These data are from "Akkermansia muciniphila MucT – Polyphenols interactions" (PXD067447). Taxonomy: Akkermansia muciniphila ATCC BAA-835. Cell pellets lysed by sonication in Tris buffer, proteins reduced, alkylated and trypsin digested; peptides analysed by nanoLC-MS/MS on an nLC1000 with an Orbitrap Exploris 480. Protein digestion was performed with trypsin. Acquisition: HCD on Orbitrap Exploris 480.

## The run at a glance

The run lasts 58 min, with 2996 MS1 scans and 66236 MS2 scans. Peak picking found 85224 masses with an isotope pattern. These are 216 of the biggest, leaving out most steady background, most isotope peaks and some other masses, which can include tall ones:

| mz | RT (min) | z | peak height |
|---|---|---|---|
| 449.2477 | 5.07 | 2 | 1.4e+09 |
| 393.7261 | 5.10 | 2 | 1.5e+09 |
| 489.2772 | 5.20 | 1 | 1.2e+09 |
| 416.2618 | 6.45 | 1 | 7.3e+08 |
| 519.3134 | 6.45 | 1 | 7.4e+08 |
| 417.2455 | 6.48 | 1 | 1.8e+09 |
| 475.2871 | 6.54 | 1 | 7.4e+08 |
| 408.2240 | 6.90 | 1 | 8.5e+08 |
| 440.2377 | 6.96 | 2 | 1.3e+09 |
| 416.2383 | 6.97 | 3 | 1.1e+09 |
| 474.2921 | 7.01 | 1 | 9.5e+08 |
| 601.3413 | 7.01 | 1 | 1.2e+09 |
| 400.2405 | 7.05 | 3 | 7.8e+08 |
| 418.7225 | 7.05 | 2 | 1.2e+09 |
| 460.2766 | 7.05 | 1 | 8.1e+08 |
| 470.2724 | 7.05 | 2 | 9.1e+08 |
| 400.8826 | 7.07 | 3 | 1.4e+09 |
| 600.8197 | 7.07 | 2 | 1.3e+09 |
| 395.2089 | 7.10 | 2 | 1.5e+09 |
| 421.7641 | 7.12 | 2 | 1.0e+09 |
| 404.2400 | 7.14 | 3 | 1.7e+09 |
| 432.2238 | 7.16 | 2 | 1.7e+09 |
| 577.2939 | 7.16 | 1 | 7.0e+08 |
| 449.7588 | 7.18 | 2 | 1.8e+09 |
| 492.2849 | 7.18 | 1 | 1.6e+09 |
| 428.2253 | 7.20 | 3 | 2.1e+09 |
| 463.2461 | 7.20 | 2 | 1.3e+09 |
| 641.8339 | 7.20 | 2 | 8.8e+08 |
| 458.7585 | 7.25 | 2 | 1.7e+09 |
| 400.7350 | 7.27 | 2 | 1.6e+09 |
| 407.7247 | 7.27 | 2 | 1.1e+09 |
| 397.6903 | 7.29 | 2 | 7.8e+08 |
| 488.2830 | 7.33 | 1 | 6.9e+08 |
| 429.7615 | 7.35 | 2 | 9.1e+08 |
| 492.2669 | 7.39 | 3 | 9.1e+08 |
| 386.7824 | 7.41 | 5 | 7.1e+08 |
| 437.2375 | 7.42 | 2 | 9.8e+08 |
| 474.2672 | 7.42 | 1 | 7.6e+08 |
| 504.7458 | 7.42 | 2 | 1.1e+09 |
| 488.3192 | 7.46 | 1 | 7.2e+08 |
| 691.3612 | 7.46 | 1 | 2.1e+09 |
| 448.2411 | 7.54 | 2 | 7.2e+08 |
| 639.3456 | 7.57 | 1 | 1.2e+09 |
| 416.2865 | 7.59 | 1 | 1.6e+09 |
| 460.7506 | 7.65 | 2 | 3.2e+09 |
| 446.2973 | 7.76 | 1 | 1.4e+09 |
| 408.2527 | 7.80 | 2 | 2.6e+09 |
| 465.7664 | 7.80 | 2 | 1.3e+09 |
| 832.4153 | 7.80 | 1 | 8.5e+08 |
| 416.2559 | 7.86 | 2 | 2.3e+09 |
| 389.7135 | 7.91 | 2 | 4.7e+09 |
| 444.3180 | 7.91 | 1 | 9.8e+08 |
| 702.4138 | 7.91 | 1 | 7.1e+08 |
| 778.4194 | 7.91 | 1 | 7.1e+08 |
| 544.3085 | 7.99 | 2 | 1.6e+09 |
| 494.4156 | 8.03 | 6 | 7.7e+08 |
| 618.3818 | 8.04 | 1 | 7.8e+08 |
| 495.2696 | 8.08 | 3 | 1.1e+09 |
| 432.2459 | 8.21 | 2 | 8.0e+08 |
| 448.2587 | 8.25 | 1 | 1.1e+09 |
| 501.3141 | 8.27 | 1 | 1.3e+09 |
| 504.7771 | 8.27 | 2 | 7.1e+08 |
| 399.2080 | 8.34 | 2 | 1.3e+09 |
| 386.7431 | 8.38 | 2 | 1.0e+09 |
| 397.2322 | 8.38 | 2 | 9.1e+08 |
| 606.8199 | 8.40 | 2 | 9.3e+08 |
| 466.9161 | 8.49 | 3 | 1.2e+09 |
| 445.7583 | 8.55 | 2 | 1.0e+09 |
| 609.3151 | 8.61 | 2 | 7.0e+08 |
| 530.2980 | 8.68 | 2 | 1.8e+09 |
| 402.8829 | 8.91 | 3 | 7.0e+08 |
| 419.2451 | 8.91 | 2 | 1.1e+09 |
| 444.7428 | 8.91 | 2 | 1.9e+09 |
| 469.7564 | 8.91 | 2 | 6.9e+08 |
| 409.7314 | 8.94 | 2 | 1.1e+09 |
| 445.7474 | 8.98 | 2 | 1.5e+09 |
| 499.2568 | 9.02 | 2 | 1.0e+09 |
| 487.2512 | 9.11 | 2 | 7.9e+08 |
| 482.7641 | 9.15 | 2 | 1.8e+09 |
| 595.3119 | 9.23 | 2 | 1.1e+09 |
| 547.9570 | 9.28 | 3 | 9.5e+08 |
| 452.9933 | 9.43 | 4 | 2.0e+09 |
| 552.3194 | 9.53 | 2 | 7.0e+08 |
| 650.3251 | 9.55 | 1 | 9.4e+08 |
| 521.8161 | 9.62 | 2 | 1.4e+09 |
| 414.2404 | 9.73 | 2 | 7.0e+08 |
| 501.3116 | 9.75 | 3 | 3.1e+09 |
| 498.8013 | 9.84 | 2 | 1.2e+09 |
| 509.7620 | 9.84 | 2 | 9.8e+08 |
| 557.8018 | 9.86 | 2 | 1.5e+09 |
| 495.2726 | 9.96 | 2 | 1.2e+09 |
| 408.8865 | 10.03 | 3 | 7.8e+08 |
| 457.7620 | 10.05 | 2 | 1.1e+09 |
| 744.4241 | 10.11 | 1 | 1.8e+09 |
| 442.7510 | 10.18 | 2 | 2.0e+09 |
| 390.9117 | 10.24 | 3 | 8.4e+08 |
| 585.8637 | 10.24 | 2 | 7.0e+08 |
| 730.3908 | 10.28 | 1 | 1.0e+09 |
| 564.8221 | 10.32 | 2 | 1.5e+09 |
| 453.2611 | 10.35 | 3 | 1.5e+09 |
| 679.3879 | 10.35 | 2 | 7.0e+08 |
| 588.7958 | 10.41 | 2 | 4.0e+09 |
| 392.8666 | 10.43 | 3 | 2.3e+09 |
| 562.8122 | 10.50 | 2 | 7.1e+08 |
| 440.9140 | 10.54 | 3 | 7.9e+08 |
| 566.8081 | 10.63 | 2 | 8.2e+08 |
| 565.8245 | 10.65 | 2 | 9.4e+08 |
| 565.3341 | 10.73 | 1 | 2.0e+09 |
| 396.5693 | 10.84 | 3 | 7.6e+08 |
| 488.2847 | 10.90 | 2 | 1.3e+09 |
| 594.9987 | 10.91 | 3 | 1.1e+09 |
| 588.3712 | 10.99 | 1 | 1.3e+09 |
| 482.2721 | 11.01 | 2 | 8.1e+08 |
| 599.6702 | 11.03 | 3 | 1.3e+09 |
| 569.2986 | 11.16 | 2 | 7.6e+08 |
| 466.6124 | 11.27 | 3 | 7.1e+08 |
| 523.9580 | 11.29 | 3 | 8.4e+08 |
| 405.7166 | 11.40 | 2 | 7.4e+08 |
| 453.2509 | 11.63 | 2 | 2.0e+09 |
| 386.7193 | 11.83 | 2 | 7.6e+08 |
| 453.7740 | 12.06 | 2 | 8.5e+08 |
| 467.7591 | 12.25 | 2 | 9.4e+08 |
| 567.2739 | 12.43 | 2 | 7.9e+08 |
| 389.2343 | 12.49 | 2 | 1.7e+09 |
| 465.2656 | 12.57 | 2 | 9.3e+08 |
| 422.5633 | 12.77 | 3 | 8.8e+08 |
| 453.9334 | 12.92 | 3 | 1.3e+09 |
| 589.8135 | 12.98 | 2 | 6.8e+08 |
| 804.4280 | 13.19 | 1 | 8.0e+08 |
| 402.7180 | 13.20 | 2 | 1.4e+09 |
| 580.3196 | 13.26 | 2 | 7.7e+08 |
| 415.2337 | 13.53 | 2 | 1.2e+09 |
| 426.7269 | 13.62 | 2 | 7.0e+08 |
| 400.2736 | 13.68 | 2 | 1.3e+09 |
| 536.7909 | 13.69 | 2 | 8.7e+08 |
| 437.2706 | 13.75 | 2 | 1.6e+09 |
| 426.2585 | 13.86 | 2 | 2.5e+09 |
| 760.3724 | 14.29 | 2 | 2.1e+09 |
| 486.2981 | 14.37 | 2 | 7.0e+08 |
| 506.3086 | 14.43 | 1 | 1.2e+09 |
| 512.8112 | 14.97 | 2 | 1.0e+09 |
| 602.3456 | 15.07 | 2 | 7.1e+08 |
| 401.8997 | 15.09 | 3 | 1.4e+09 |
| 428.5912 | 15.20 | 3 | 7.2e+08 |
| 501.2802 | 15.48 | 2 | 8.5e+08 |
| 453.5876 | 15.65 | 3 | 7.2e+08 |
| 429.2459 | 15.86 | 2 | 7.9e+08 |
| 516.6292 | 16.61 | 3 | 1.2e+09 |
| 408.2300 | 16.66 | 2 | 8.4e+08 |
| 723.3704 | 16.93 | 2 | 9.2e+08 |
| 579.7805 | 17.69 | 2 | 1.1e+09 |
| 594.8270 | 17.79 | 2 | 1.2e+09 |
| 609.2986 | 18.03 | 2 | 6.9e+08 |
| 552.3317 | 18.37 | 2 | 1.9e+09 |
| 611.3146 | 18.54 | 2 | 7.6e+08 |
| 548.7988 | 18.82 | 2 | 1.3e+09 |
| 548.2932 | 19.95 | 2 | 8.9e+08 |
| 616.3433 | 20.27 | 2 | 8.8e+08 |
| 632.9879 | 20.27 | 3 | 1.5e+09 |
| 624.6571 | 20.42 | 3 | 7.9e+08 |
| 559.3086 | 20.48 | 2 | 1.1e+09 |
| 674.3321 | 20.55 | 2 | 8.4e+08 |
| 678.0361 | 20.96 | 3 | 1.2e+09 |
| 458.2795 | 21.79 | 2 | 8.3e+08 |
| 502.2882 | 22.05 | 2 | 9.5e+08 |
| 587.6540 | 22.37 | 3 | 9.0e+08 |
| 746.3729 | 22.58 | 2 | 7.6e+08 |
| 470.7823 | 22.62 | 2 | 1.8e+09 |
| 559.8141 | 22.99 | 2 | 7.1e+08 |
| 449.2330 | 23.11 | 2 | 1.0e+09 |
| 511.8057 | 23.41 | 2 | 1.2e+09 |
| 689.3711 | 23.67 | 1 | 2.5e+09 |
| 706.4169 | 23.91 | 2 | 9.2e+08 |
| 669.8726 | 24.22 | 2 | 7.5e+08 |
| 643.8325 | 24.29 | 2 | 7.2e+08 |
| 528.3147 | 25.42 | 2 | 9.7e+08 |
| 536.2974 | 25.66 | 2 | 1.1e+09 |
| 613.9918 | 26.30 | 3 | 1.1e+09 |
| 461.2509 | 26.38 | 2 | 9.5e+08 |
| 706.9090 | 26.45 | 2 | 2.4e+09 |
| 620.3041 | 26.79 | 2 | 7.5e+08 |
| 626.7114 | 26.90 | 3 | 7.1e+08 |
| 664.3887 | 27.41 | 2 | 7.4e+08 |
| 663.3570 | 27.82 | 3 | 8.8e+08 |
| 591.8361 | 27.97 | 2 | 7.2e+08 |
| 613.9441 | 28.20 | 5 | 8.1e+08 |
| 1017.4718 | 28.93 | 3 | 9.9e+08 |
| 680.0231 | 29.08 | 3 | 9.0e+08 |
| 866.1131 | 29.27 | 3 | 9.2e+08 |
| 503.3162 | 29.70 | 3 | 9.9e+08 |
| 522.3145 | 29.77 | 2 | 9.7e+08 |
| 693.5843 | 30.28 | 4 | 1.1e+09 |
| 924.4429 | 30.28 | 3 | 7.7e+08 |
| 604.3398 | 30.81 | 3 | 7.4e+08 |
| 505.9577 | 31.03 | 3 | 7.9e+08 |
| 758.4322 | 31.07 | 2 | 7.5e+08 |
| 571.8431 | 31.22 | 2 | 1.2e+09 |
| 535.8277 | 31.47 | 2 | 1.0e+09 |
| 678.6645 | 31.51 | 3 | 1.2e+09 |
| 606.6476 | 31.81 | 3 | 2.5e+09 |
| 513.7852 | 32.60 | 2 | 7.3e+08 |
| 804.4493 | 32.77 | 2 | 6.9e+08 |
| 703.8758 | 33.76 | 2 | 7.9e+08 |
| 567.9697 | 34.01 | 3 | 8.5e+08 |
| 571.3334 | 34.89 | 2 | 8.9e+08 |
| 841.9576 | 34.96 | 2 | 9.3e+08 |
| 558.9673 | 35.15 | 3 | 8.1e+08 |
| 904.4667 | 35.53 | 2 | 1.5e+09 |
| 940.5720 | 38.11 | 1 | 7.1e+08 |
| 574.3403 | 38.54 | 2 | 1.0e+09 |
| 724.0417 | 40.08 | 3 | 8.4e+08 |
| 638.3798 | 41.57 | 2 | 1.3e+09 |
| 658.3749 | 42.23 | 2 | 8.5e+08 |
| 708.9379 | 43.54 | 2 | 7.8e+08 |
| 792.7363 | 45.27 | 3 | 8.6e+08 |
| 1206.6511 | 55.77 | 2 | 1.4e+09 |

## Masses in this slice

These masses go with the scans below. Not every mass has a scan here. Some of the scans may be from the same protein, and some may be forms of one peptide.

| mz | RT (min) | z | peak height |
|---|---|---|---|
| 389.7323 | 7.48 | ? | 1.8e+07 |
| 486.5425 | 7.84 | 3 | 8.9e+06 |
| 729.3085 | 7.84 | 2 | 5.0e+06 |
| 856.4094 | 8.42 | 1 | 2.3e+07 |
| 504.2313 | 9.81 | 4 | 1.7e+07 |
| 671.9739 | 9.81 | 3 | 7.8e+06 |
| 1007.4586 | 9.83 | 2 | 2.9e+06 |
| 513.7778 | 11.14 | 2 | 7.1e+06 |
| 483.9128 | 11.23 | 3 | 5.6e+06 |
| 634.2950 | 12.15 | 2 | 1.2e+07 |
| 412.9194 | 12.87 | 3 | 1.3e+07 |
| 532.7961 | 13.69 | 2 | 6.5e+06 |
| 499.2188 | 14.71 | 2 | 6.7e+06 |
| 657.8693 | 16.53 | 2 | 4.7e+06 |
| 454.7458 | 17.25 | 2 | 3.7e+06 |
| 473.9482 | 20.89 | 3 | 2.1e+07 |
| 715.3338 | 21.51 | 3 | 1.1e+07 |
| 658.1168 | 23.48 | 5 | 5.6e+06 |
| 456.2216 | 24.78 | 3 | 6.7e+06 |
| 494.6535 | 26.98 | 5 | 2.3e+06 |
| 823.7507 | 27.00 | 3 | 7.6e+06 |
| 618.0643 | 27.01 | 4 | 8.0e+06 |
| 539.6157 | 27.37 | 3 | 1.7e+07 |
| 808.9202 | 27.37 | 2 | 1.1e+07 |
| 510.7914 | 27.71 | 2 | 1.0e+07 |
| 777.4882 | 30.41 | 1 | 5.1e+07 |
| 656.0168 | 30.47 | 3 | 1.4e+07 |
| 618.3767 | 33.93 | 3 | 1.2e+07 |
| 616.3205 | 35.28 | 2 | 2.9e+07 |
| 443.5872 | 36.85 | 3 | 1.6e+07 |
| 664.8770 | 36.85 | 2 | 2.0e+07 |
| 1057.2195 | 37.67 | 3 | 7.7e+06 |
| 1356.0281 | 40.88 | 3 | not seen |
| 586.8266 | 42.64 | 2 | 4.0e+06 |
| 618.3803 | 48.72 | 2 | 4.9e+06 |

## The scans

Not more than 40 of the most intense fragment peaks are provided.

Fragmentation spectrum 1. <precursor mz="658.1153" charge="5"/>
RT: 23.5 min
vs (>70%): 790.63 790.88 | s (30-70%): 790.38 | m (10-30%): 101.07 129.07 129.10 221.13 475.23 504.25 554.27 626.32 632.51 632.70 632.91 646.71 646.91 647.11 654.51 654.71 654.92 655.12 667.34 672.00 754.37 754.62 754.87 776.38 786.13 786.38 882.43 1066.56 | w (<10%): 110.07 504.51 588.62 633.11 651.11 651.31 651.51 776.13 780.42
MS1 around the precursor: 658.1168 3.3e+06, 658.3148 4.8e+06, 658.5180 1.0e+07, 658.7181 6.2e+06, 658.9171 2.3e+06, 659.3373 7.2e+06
Ions assigned: 475.23 y4, 882.43 y16^2, 588.62 y16^3, 626.32 y17^3, 672.00 y18^3, 632.51 y29^5, 646.71 y30^5, 129.07 b2, 786.38 y7-NH3, 101.07 a2, 654.51 precursor-H2O^5, 654.71 precursor-NH3^5, 110.07 imm(H), 632.70 y29^5+i, 632.91 y29^5+2i, 633.11 y29^5+3i, 646.91 y30^5+i, 647.11 y30^5+2i, 654.92 precursor-NH3^5+i, 655.12 precursor-NH3^5+2i
Interpretation: GAGSTGRLEEDAEHISETERISASAEKDANR (toss-up, 60%); alternatively anything else (toss-up, 40%)

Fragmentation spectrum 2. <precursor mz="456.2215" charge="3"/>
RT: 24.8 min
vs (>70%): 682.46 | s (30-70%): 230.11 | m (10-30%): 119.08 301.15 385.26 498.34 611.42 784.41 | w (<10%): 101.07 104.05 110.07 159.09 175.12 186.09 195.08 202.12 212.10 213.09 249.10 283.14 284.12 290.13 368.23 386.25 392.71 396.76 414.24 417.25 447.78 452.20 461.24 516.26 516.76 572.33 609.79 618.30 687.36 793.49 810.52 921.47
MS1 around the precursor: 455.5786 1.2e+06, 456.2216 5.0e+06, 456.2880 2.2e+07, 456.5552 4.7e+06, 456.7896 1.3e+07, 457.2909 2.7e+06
Ions assigned: 175.12 y1, 572.33 y4, 687.36 y5, 784.41 y6, 392.71 y6^2, 921.47 y7, 461.24 y7^2, 618.30 y9^2, 516.26 y8-H2O^2, 516.76 y8-NH3^2, 609.79 y9-NH3^2, 290.13 a2, 101.07 imm(Q), 104.05 imm(M), 110.07 imm(H), 159.09 imm(W)
Interpretation: MWQHPDFHIR (very likely, 90%)
Another precursor seems to contribute: TQAILPLR (2+, m/z 456.29): 230.11 b2, 301.15 b3, 385.26 y3, 414.24 b4, 498.34 y4, 611.42 y5, 682.46 y6, 810.52 y7

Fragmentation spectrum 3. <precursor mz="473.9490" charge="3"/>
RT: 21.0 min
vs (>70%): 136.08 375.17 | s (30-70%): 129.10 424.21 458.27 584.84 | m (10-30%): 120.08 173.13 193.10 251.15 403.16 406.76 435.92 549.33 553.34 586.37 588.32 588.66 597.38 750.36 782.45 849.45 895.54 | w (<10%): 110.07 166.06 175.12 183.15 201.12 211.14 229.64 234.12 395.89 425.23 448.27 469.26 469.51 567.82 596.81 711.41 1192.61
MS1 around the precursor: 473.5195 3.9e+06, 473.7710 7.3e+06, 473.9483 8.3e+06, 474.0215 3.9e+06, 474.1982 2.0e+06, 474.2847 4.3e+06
Ions assigned: 711.41 y7, 782.45 y8, 895.54 y9, 448.27 y9^2, 553.34 y11^2, 201.12 b2, 129.10 y1-H2O, 173.13 a2
Interpretation: SLNPLLANPPKGAK (very likely, 90%)

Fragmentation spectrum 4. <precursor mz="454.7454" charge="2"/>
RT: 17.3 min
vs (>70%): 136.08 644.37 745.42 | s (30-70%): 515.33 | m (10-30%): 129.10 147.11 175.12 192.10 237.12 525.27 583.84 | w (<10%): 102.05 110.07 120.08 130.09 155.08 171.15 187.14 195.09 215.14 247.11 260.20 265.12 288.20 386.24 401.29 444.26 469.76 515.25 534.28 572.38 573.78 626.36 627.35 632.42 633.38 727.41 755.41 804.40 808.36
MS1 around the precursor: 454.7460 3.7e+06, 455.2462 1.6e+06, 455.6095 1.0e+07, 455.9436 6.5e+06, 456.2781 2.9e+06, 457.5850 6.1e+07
Ions assigned: 175.12 y1, 288.20 y2, 401.29 y3, 515.33 y4, 644.37 y5, 745.42 y6, 265.12 b2, 626.36 y5-H2O, 627.35 y5-NH3, 727.41 y6-H2O, 247.11 b2-H2O, 237.12 a2, 102.05 imm(E), 136.08 imm(Y)
Interpretation: YTENIIR (near certain, 99%)

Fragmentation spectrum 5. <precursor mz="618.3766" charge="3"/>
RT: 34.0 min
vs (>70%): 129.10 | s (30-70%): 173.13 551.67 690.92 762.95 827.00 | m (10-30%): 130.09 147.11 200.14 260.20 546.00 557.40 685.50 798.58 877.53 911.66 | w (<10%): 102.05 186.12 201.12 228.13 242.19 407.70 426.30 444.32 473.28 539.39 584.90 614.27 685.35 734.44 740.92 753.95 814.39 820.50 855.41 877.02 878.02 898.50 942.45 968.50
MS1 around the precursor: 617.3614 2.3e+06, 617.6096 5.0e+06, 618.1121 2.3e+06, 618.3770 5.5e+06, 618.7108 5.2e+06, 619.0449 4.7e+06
Ions assigned: 147.11 y1, 260.20 y2, 444.32 y4, 557.40 y5, 685.50 y6, 798.58 y7, 911.66 y8, 690.92 y12^2, 734.44 y13^2, 762.95 y14^2, 827.00 y15^2, 551.67 y15^3, 201.12 b2, 473.28 b5, 685.35 b7, 814.39 b8, 407.70 b8^2, 942.45 b9, 740.92 b14^2, 129.10 y1-H2O, 130.09 y1-NH3, 242.19 y2-H2O, 426.30 y4-H2O, 753.95 y14-H2O^2, 228.13 b5-H2O^2, 173.13 a2, 186.12 internal KG, 102.05 imm(E)
Interpretation: SIKGSPDEQLLKLALLK (near certain, 99%)

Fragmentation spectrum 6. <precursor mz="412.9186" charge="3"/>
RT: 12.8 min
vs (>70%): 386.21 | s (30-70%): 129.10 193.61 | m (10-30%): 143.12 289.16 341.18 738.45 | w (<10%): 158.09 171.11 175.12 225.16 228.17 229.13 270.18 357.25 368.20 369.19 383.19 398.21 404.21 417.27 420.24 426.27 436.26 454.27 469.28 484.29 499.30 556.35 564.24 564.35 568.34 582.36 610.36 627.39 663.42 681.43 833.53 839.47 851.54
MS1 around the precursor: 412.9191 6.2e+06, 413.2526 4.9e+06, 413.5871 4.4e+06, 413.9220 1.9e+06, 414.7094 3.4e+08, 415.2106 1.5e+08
Ions assigned: 175.12 y1, 289.16 y3, 386.21 y4, 193.61 y4^2, 499.30 y5, 839.47 y8, 420.24 y8^2, 484.29 y9^2, 171.11 b2, 270.18 b3, 610.36 b6, 738.45 b7, 851.54 b8, 426.27 b8^2, 158.09 y1-NH3, 369.19 y4-NH3, 833.53 b8-H2O, 417.27 b8-H2O^2, 143.12 a2, 582.36 a6, 228.17 internal VK, 341.18 internal KPD, 454.27 internal PDKL, 469.28 internal KPDK
Interpretation: GLVKPDKLPGGR (near certain, 99%)

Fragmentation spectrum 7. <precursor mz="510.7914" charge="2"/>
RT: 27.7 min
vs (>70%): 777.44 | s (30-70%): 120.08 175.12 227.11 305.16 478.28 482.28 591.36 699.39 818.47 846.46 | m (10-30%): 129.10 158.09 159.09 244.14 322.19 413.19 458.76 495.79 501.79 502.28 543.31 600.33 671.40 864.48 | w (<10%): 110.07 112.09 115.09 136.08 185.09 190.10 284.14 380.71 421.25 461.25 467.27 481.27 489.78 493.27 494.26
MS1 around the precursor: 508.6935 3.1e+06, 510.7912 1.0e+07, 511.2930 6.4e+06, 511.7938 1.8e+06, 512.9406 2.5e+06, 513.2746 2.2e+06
Ions assigned: 175.12 y1, 322.19 y2, 421.25 y3, 478.28 y4, 591.36 y5, 777.44 y6, 467.27 y7^2, 244.14 b2, 543.31 b4, 600.33 b5, 699.39 b6, 846.46 b7, 158.09 y1-NH3, 305.16 y2-NH3, 461.25 y4-NH3, 380.71 y6-NH3^2, 458.76 y7-NH3^2, 227.11 b2-NH3, 413.19 b3-NH3, 671.40 a6, 818.47 a7, 501.79 precursor-H2O^2, 502.28 precursor-NH3^2, 112.09 imm(R-NH3), 120.08 imm(F), 159.09 imm(W)
Interpretation: SRWLGVFR (near certain, 99%)

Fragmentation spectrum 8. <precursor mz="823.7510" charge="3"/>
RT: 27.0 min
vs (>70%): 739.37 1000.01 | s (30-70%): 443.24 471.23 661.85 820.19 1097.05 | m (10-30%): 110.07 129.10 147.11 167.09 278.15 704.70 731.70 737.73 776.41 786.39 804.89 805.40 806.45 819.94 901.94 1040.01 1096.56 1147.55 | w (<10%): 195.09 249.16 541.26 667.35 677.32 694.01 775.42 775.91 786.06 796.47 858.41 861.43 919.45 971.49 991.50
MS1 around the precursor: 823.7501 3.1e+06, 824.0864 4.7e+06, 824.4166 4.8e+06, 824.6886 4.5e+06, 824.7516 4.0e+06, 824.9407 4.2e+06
Ions assigned: 147.11 y1, 278.15 y2, 661.85 y10^2, 775.91 y12^2, 901.94 y14^2, 1000.01 y16^2, 1097.05 y18^2, 731.70 y18^3, 786.06 y19^3, 471.23 b4, 667.35 b6, 919.45 b8, 1147.55 b10, 1040.01 b17^2, 1096.56 b18^2, 129.10 y1-H2O, 991.50 y16-NH3^2, 249.16 a2, 443.24 a4, 167.09 internal GH-CO, 195.09 internal GH, 677.32 internal PVHDID, 110.07 imm(H), 776.41 y12^2+i, 786.39 y19^3+i
Interpretation: LYGHPVHDIDQRQYLNELMK (very likely, 90%)

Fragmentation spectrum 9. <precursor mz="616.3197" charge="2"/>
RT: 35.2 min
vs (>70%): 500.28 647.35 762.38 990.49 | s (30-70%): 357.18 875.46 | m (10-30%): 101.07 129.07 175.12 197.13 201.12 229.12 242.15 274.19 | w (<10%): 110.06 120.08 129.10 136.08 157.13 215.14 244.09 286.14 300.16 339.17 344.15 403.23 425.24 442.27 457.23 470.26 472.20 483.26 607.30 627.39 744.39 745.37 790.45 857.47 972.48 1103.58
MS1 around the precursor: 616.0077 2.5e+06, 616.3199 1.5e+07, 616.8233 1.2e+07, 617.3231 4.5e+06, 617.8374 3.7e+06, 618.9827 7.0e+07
Ions assigned: 175.12 y1, 274.19 y2, 403.23 y3, 500.28 y4, 647.35 y5, 762.38 y6, 875.46 y7, 990.49 y8, 1103.58 y9, 129.07 b2, 242.15 b3, 357.18 b4, 470.26 b5, 483.26 y4-NH3, 972.48 y8-H2O, 339.17 b4-H2O, 101.07 a2, 442.27 a5, 201.12 internal LD-CO, 229.12 internal LD, 300.16 internal ALD, 344.15 internal DLD, 457.23 internal LDLD, 120.08 imm(F)
Interpretation: GALDLDFPEVR (near certain, 99%)

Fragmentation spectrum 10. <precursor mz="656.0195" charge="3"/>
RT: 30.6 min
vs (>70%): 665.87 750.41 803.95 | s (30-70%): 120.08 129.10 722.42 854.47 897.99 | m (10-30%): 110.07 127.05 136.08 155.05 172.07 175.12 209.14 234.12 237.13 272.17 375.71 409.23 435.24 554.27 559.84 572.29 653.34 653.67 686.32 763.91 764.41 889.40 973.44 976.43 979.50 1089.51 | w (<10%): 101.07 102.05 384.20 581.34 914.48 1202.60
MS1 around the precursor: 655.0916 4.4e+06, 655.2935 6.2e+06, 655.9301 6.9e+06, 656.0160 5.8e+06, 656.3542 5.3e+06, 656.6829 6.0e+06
Ions assigned: 175.12 y1, 409.23 y3, 750.41 y6, 375.71 y6^2, 559.84 y9^2, 665.87 y11^2, 722.42 y12^2, 803.95 y13^2, 854.47 y14^2, 897.99 y15^2, 172.07 b2, 155.05 b2-NH3, 581.34 internal PDRVL, 110.07 imm(H), 136.08 imm(Y)
Interpretation: GNSTYLPDRVLPMLPHR (near certain, 99%)
Another precursor seems to contribute: HVFSTNQENFLMDGKPVKIISGEMHYPR (5+, m/z 655.73): 237.13 b2, 272.17 y2, 384.20 b3, 435.24 y3, 572.29 y4, 686.32 b6, 889.40 y7, 976.43 y8, 1089.51 y9, 1202.60 y10

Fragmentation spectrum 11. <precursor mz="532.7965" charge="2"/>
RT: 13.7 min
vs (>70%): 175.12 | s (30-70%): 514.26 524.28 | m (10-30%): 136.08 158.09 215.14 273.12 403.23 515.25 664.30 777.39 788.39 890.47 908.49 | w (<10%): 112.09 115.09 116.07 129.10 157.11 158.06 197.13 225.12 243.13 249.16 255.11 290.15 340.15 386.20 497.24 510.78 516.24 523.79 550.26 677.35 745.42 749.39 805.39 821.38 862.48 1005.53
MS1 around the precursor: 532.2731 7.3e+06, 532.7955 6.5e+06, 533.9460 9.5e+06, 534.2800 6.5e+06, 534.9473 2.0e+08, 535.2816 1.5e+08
Ions assigned: 175.12 y1, 745.42 y6, 908.49 y7, 550.26 b4, 664.30 b5, 777.39 b6, 890.47 b7, 157.11 y1-H2O, 158.09 y1-NH3, 749.39 a6, 862.48 a7, 523.79 precursor-H2O^2, 524.28 precursor-NH3^2, 112.09 imm(R-NH3), 136.08 imm(Y)
Interpretation: RYTENIIR (near certain, 99%)

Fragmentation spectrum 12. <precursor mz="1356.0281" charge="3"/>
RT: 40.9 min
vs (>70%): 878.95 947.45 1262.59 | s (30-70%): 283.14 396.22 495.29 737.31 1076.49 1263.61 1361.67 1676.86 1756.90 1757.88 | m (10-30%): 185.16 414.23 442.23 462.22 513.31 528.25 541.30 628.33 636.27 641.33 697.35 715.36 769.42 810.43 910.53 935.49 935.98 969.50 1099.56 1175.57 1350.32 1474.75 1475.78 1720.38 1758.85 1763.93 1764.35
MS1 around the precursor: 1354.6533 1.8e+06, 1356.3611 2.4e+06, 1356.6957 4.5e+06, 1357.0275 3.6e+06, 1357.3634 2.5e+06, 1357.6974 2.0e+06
Ions assigned: 462.22 y4, 636.27 y5, 737.31 y6, 947.45 y8, 1076.49 y9, 1175.57 y10, 1262.59 y11, 1361.67 y12, 1474.75 y13, 1756.90 y16, 878.95 y16^2, 935.49 y17^2, 442.23 b5, 541.30 b6, 628.33 b7, 715.36 b8, 1099.56 b12, 697.35 b8-H2O, 185.16 a2, 414.23 a5, 513.31 a6, 283.14 internal PGQ, 396.22 internal LPGQ, 495.29 internal PGQLV, 528.25 internal PAMEV, 641.33 internal PAMEVL, 935.98 y17^2+i
Interpretation: VLGDGVSSPSSIELAEKPAMEVLPGQLVSVEPITC[+71.0371]GEEK (toss-up, 40%); alternatively anything else (toss-up, 60%)

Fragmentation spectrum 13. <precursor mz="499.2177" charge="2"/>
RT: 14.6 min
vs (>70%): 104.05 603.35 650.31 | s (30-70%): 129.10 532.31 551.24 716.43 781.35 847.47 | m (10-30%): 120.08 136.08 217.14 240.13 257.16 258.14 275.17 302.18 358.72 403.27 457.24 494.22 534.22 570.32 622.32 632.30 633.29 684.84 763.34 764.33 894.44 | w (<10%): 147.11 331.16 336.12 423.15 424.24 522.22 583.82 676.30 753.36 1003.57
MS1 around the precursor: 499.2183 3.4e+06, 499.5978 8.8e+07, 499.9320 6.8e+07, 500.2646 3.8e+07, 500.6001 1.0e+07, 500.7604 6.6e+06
Ions assigned: 147.11 y1, 676.30 y6, 763.34 y7, 534.22 b5, 129.10 y1-H2O, 104.05 imm(M), 120.08 imm(F)
Interpretation: FSSPDADMK (very likely, 90%)
Another precursor seems to contribute: KSDYGVMLAEKQK (3+, m/z 499.60): 275.17 y2, 331.16 b3, 403.27 y3, 494.22 b4, 532.31 y4, 551.24 b5, 603.35 y5, 650.31 b6, 716.43 y6, 781.35 b7, 847.47 y7, 894.44 b8, 1003.57 y9

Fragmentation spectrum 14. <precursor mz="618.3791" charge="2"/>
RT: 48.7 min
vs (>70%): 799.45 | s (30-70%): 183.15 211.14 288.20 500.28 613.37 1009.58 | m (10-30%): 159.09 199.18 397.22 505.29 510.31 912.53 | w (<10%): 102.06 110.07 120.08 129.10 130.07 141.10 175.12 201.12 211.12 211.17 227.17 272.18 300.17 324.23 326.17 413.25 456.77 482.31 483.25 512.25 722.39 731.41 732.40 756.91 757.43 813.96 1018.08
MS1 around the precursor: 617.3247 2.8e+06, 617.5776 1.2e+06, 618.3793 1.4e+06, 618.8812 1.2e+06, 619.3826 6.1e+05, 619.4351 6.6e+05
Ions assigned: 175.12 y1, 288.20 y2, 500.28 y4, 613.37 y5, 799.45 y6, 912.53 y7, 456.77 y7^2, 1009.58 y8, 505.29 y8^2, 227.17 b2, 324.23 b3, 483.25 y4-NH3, 199.18 a2, 183.15 internal LP-CO, 211.14 internal LP, 272.18 internal LW-CO, 300.17 internal LW, 326.17 internal LPD, 397.22 internal PLW, 413.25 internal LWL, 510.31 internal LPLW, 512.25 internal WLPD, 722.39 internal PLWLPD, 159.09 imm(W)
Interpretation: LLPLWLPDIR (near certain, 99%)

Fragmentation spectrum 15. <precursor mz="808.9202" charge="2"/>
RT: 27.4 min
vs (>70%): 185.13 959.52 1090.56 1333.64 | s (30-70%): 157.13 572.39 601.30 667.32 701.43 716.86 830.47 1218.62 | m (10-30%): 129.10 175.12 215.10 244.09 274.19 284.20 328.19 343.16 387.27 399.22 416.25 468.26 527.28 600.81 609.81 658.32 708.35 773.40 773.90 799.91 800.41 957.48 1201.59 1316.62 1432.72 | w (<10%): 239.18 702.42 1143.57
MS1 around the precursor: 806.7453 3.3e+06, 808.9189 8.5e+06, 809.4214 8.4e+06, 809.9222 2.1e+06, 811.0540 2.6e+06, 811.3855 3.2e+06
Ions assigned: 175.12 y1, 274.19 y2, 387.27 y3, 572.39 y5, 701.43 y6, 830.47 y7, 959.52 y8, 1090.56 y9, 1218.62 y10, 609.81 y10^2, 1333.64 y11, 667.32 y11^2, 1432.72 y12, 716.86 y12^2, 773.40 y13^2, 185.13 b2, 284.20 b3, 399.22 b4, 527.28 b5, 658.32 b6, 1201.59 y10-NH3, 600.81 y10-H2O^2, 601.30 y10-NH3^2, 1316.62 y11-NH3, 708.35 y12-NH3^2, 157.13 a2, 799.91 precursor-H2O^2, 800.41 precursor-NH3^2, 215.10 internal VD, 244.09 internal DQ, 328.19 internal LVD, 343.16 internal VDQ, 773.90 y13^2+i
Interpretation: ALVDQMEEEGKLVR (near certain, 99%)

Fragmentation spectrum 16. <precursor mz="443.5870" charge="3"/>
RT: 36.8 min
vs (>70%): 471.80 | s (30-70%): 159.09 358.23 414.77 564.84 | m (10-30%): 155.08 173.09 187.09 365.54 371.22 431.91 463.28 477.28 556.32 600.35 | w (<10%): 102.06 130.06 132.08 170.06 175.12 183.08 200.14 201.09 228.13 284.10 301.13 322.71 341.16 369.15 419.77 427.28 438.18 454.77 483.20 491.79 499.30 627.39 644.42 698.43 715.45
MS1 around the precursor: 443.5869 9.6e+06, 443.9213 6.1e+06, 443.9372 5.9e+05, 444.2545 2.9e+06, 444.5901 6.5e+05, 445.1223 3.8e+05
Ions assigned: 175.12 y1, 644.42 y5, 322.71 y5^2, 715.45 y6, 358.23 y6^2, 414.77 y7^2, 471.80 y8^2, 564.84 y9^2, 600.35 y10^2, 201.09 b2, 427.28 y3-NH3, 627.39 y5-NH3, 698.43 y6-NH3, 463.28 y8-NH3^2, 556.32 y9-NH3^2, 183.08 b2-H2O, 369.15 b3-H2O, 483.20 b4-H2O, 102.06 a1, 173.09 a2, 200.14 internal NL-CO, 228.13 internal NL, 301.13 internal WN, 159.09 imm(W)
Interpretation: EAWNLASILRR (near certain, 99%)

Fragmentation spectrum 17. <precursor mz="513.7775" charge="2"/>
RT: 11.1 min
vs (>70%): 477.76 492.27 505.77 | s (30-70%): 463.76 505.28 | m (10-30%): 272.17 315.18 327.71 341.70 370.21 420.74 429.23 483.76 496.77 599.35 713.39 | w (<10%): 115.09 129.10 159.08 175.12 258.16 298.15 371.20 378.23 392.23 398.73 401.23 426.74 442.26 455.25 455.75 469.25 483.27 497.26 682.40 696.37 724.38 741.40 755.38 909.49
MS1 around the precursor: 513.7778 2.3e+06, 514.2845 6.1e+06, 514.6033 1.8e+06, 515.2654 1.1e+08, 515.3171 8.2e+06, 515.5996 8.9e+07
Ions assigned: 175.12 y1, 272.17 y2, 741.40 y6, 371.20 y6^2, 420.74 y7^2, 755.38 b6, 724.38 y6-NH3, 258.16 a2
Interpretation: WVPSREPR (very likely, 90%)

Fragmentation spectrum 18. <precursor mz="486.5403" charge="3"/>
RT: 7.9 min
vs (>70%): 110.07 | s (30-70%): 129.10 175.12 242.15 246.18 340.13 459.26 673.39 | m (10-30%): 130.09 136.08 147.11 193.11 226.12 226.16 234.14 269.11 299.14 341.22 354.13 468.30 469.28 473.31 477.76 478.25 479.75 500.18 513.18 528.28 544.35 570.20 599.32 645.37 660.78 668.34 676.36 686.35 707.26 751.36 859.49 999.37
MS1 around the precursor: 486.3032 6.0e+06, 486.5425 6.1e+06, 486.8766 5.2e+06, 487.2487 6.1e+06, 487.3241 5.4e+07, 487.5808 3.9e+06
Ions assigned: 147.11 y1, 234.14 y2, 459.26 y4, 751.36 y6, 660.78 y11^2, 269.11 b2, 513.18 b4, 570.20 b5, 707.26 b6, 354.13 b6^2, 999.37 b8, 500.18 b8^2, 129.10 y1-H2O, 130.09 y1-NH3, 226.12 internal PQ, 110.07 imm(H), 136.08 imm(Y)
Interpretation: HMEDGHYEPQSK (very likely, 90%)
Another precursor seems to contribute: KAAADAASVEAPKTK (3+, m/z 486.60): 528.28 b6, 544.35 y5, 599.32 b7, 673.39 y6, 686.35 b8, 859.49 y8

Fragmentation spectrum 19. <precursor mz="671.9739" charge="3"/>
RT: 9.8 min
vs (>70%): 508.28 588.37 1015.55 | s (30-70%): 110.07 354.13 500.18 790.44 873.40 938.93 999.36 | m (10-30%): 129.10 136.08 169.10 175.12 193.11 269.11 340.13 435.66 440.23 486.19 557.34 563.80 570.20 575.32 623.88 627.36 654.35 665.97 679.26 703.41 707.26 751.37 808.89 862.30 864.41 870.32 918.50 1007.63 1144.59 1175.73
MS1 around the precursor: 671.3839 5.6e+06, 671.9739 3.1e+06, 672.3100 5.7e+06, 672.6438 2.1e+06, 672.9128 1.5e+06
Compared with scan 18, this peptide measures about 556.30 Da heavier. The peaks in common include that scan's b2, b5, b6, b6^2, b8 and b8^2. Moved by the same mass, divided by the ion's charge: that scan's y1 to 703.41 (y6 here), y2 to 790.44 (y7 here), y4 to 1015.55 (y9 here), y11^2 to 938.93 (y16^2 here).
Ions assigned: 175.12 y1, 575.32 y5, 703.41 y6, 790.44 y7, 918.50 y8, 1015.55 y9, 508.28 y9^2, 1144.59 y10, 751.37 y13^2, 808.89 y14^2, 873.40 y15^2, 938.93 y16^2, 269.11 b2, 570.20 b5, 707.26 b6, 354.13 b6^2, 870.32 b7, 435.66 b7^2, 999.36 b8, 500.18 b8^2, 563.80 y10-H2O^2, 864.41 y15-H2O^2, 679.26 a6, 665.97 precursor-H2O^3, 110.07 imm(H), 136.08 imm(Y)
Interpretation: HMEDGHYEPQSKSELAR (near certain, 99%)

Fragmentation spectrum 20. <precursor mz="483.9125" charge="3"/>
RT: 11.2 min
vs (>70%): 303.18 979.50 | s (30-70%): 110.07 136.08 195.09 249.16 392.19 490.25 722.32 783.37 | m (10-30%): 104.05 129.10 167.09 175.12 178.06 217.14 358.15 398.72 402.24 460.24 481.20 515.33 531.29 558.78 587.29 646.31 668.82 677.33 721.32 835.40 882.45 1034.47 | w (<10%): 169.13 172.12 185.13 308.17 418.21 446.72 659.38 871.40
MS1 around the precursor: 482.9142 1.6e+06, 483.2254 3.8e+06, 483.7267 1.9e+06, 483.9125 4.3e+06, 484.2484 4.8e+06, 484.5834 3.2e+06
Against scan 8, the neutral mass is about 1019.52 Da lighter. Shifted by that mass, divided by the ion's charge: that scan's y14^2 to 392.19 (y6^2 here), y16^2 to 490.25 (y8^2 here), y18^2 to 587.29 (y10^2 here).
Ions assigned: 175.12 y1, 303.18 y2, 418.21 y3, 531.29 y4, 646.31 y5, 783.37 y6, 392.19 y6^2, 882.45 y7, 979.50 y8, 490.25 y8^2, 558.78 y9^2, 587.29 y10^2, 668.82 y11^2, 249.16 a2, 167.09 internal GH-CO, 195.09 internal GH, 358.15 internal YGH, 677.33 internal PVHDID, 110.07 imm(H), 136.08 imm(Y)
Interpretation: LYGHPVHDIDQR (near certain, 99%)

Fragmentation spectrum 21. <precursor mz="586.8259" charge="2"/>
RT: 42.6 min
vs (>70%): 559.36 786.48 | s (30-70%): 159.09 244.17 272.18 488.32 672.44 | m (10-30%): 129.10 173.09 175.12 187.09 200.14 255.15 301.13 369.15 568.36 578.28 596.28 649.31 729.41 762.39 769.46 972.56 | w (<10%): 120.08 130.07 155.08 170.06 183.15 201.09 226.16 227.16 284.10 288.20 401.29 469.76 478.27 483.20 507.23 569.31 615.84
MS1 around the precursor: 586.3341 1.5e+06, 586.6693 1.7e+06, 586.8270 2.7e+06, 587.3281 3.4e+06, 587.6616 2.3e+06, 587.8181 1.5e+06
Against scan 16, this peptide measures about 156.10 Da lighter. Recurring here: scan 16's b2 and y1. Moved by the same mass: that scan's y5 to 488.32 (y4 here), y6 to 559.36 (y5 here).
Ions assigned: 175.12 y1, 288.20 y2, 401.29 y3, 488.32 y4, 559.36 y5, 672.44 y6, 786.48 y7, 972.56 y8, 201.09 b2, 769.46 y7-NH3, 478.27 y8-NH3^2, 369.15 b3-H2O, 483.20 b4-H2O, 596.28 b5-H2O, 173.09 a2, 301.13 internal WN, 159.09 imm(W)
Interpretation: EAWNLASILR (near certain, 99%)

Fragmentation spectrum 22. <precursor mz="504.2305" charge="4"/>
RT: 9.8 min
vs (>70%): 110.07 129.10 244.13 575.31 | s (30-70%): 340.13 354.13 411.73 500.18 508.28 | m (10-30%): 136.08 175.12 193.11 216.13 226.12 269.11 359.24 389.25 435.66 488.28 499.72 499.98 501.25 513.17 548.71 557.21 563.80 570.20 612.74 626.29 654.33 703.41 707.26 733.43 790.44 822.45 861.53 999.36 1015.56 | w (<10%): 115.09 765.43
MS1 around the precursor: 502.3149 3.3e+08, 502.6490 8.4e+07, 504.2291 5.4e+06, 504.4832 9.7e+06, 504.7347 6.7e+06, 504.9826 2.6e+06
Same neutral mass as scan 19, in a different charge state and at about the same time. The peaks in common include that scan's b8, b8^2, y1, y5, y6, y7, y9 and y9^2.
Ions assigned: 175.12 y1, 359.24 y3, 488.28 y4, 575.31 y5, 703.41 y6, 790.44 y7, 1015.56 y9, 508.28 y9^2, 654.33 y11^2, 501.25 y13^3, 626.29 y16^3, 269.11 b2, 513.17 b4, 570.20 b5, 707.26 b6, 354.13 b6^2, 435.66 b7^2, 999.36 b8, 500.18 b8^2, 548.71 b9^2, 612.74 b10^2, 563.80 y10-H2O^2, 216.13 internal SK, 226.12 internal PQ, 110.07 imm(H), 136.08 imm(Y)
Interpretation: HMEDGHYEPQSKSELAR (very likely, 90%)

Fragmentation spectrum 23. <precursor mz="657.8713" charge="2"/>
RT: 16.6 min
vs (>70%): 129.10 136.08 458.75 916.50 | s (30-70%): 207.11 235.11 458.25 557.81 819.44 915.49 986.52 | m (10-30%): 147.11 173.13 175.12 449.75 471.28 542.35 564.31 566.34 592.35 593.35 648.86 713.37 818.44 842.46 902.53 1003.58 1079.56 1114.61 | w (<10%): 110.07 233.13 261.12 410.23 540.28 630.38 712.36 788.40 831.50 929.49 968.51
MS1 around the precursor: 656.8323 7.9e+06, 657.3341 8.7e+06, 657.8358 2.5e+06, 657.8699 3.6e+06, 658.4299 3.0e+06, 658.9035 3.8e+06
Ions assigned: 147.11 y1, 630.38 y5, 842.46 y7, 929.49 y8, 986.52 y9, 1114.61 y10, 557.81 y10^2, 129.10 y1-H2O, 968.51 y9-H2O, 173.13 a2, 648.86 precursor-H2O^2
Interpretation: SIKGSPDEQLLK (very likely, 90%)

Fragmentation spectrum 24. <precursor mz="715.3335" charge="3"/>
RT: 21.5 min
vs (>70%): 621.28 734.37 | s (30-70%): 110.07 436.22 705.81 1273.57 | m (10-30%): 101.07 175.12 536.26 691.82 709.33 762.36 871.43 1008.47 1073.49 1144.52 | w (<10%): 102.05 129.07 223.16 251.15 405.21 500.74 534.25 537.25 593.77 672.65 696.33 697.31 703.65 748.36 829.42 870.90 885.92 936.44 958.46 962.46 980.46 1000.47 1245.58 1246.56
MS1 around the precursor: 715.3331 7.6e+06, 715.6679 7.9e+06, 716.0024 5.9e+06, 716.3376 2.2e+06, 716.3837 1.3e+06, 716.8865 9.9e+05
Ions assigned: 175.12 y1, 405.21 y3, 534.25 y4, 621.28 y5, 734.37 y6, 871.43 y7, 436.22 y7^2, 1000.47 y8, 500.74 y8^2, 536.26 y9^2, 593.77 y10^2, 885.92 y15^2, 936.44 y16^2, 1008.47 y18^2, 672.65 y18^3, 696.33 y19^3, 129.07 b2, 829.42 b9, 958.46 b10, 1073.49 b11, 537.25 b11^2, 1144.52 b12, 1273.57 b13, 705.81 b14^2, 762.36 b15^2, 101.07 a2, 1245.58 a13, 709.33 precursor-H2O^3, 223.16 internal HI-CO, 251.15 internal HI, 102.05 imm(E), 110.07 imm(H)
Interpretation: GAGSTGRLEEDAEHISETER (near certain, 99%)

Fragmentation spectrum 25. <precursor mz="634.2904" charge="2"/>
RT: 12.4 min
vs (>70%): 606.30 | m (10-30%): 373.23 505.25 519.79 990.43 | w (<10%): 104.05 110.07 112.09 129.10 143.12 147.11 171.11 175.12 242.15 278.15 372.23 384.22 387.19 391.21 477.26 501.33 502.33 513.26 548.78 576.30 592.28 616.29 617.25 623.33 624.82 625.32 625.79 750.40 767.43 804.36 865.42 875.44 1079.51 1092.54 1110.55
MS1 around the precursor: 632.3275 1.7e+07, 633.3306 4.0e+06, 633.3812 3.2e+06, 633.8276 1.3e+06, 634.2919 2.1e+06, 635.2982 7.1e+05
Ions assigned: 147.11 y1, 278.15 y2, 505.25 b4, 592.28 b5, 804.36 b7, 990.43 b9, 129.10 y1-H2O, 477.26 a4, 104.05 imm(M), 112.09 imm(R-NH3)
Interpretation: NRFSSPDADMK (near certain, 99%)

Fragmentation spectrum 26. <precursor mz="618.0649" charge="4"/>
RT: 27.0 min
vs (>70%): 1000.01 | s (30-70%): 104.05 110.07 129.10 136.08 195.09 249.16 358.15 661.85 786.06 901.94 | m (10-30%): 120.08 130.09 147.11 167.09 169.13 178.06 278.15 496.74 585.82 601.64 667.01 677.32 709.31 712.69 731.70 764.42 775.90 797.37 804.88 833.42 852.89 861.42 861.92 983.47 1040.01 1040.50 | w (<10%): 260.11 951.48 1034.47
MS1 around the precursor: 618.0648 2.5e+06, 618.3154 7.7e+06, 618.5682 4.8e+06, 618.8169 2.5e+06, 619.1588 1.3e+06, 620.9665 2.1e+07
Same neutral mass as scan 8, in a different charge state and at about the same time. The peaks in common include that scan's y1, y2, y10^2, y12^2, y14^2, y16^2, y18^3 and y19^3.
Ions assigned: 147.11 y1, 278.15 y2, 661.85 y10^2, 775.90 y12^2, 833.42 y13^2, 901.94 y14^2, 601.64 y14^3, 951.48 y15^2, 1000.01 y16^2, 667.01 y16^3, 712.69 y17^3, 731.70 y18^3, 786.06 y19^3, 861.92 b14^2, 1040.01 b17^2, 129.10 y1-H2O, 130.09 y1-NH3, 249.16 a2, 167.09 internal GH-CO, 195.09 internal GH, 358.15 internal YGH, 677.32 internal PVHDID, 104.05 imm(M), 110.07 imm(H), 136.08 imm(Y)
Interpretation: LYGHPVHDIDQRQYLNELMK (near certain, 99%)

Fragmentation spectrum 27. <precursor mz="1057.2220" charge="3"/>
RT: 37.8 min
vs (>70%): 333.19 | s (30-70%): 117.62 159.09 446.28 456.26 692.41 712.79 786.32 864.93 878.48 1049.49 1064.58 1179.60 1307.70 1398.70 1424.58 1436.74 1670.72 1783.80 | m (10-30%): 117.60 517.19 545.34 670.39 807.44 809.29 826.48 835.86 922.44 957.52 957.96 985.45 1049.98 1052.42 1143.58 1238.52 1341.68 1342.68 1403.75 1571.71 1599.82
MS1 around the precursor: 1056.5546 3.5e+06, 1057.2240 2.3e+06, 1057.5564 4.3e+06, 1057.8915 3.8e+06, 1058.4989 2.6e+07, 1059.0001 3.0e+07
Ions assigned: 456.26 y4, 670.39 y6, 826.48 y8, 957.52 y9, 1143.58 y11, 1341.68 y13, 1398.70 y14, 1403.75 b13, 159.09 imm(W), 1342.68 y13+i
Interpretation: NTPLPVRGPVWADPVTAGPTGEMGVTLPSPR (very likely, 90%)

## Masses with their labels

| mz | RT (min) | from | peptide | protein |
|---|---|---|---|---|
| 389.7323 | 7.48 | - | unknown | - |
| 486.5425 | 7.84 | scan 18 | HMEDGHYEPQSK | rnr |
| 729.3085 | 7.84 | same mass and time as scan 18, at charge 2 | HMEDGHYEPQSK | rnr |
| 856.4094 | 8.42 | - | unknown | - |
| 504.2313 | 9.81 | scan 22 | HMEDGHYEPQSKSELAR | rnr |
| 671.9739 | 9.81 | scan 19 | HMEDGHYEPQSKSELAR | rnr |
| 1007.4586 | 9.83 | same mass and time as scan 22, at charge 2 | HMEDGHYEPQSKSELAR | rnr |
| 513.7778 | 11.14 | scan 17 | WVPSREPR | TonB C-terminal domain-containing protein (B2UMS1) |
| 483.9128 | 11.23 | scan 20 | LYGHPVHDIDQR | rnr |
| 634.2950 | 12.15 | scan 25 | NRFSSPDADMK | rnr |
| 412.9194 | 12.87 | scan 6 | GLVKPDKLPGGR | rnr |
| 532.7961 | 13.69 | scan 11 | RYTENIIR | Xylose isomerase domain protein TIM barrel (B2UM53) |
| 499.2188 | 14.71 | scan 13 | FSSPDADMK | rnr |
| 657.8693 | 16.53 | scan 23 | SIKGSPDEQLLK | rnr |
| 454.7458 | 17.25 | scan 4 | YTENIIR | Xylose isomerase domain protein TIM barrel (B2UM53) |
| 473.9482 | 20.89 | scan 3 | SLNPLLANPPKGAK | rnr |
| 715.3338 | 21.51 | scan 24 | GAGSTGRLEEDAEHISETER | rnr |
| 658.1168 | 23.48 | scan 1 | GAGSTGRLEEDAEHISETERISASAEKDANR (uncertain) | rnr, if the peptide is right |
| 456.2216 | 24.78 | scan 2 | MWQHPDFHIR | TonB C-terminal domain-containing protein (B2UMS1) |
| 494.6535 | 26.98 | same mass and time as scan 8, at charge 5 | LYGHPVHDIDQRQYLNELMK | rnr |
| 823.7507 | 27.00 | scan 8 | LYGHPVHDIDQRQYLNELMK | rnr |
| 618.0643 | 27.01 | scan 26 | LYGHPVHDIDQRQYLNELMK | rnr |
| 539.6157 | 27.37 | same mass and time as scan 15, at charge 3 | ALVDQMEEEGKLVR | rnr |
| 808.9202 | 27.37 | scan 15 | ALVDQMEEEGKLVR | rnr |
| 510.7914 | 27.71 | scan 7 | SRWLGVFR | rnr |
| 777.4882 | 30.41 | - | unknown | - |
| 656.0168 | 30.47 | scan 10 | GNSTYLPDRVLPMLPHR | rnr |
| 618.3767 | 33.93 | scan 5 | SIKGSPDEQLLKLALLK | rnr |
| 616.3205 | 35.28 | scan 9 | GALDLDFPEVR | rnr |
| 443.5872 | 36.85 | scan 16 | EAWNLASILRR | rnr |
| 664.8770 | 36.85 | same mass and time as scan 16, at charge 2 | EAWNLASILRR | rnr |
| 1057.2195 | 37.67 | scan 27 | NTPLPVRGPVWADPVTAGPTGEMGVTLPSPR | TonB C-terminal domain-containing protein (B2UMS1) |
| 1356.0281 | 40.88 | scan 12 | VLGDGVSSPSSIELAEKPAMEVLPGQLVSVEPITC[+71.0371]GEEK (only a guess) | rnr, if the peptide is right |
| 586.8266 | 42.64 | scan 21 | EAWNLASILR | rnr |
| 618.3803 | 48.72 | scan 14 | LLPLWLPDIR | Xylose isomerase domain protein TIM barrel (B2UM53) |

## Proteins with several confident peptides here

- Scans 2, 17 and 27: 3 peptides of TonB C-terminal domain-containing protein (Amuc_0285, B2UMS1). These scans cover residues 84-114, 138-147 and 234-241 of its 254 residues.
- Scans 3, 5, 6, 7, 8, 9, 10, 13, 15, 16, 18, 19, 20, 21, 22, 23, 24, 25 and 26: 17 peptides of Ribonuclease R (rnr, B2UQL2). These scans cover residues 12-28, 42-55, 141-151, 163-170, 333-349, 417-427, 433-443, 511-547, 587-620 and 673-684 of its 756 residues. Scans 1 and 12 may belong here too.
- Scans 4, 11 and 14: 3 peptides of Xylose isomerase domain protein TIM barrel (Amuc_1679, B2UM53). These scans cover residues 91-98 and 195-204 of its 271 residues.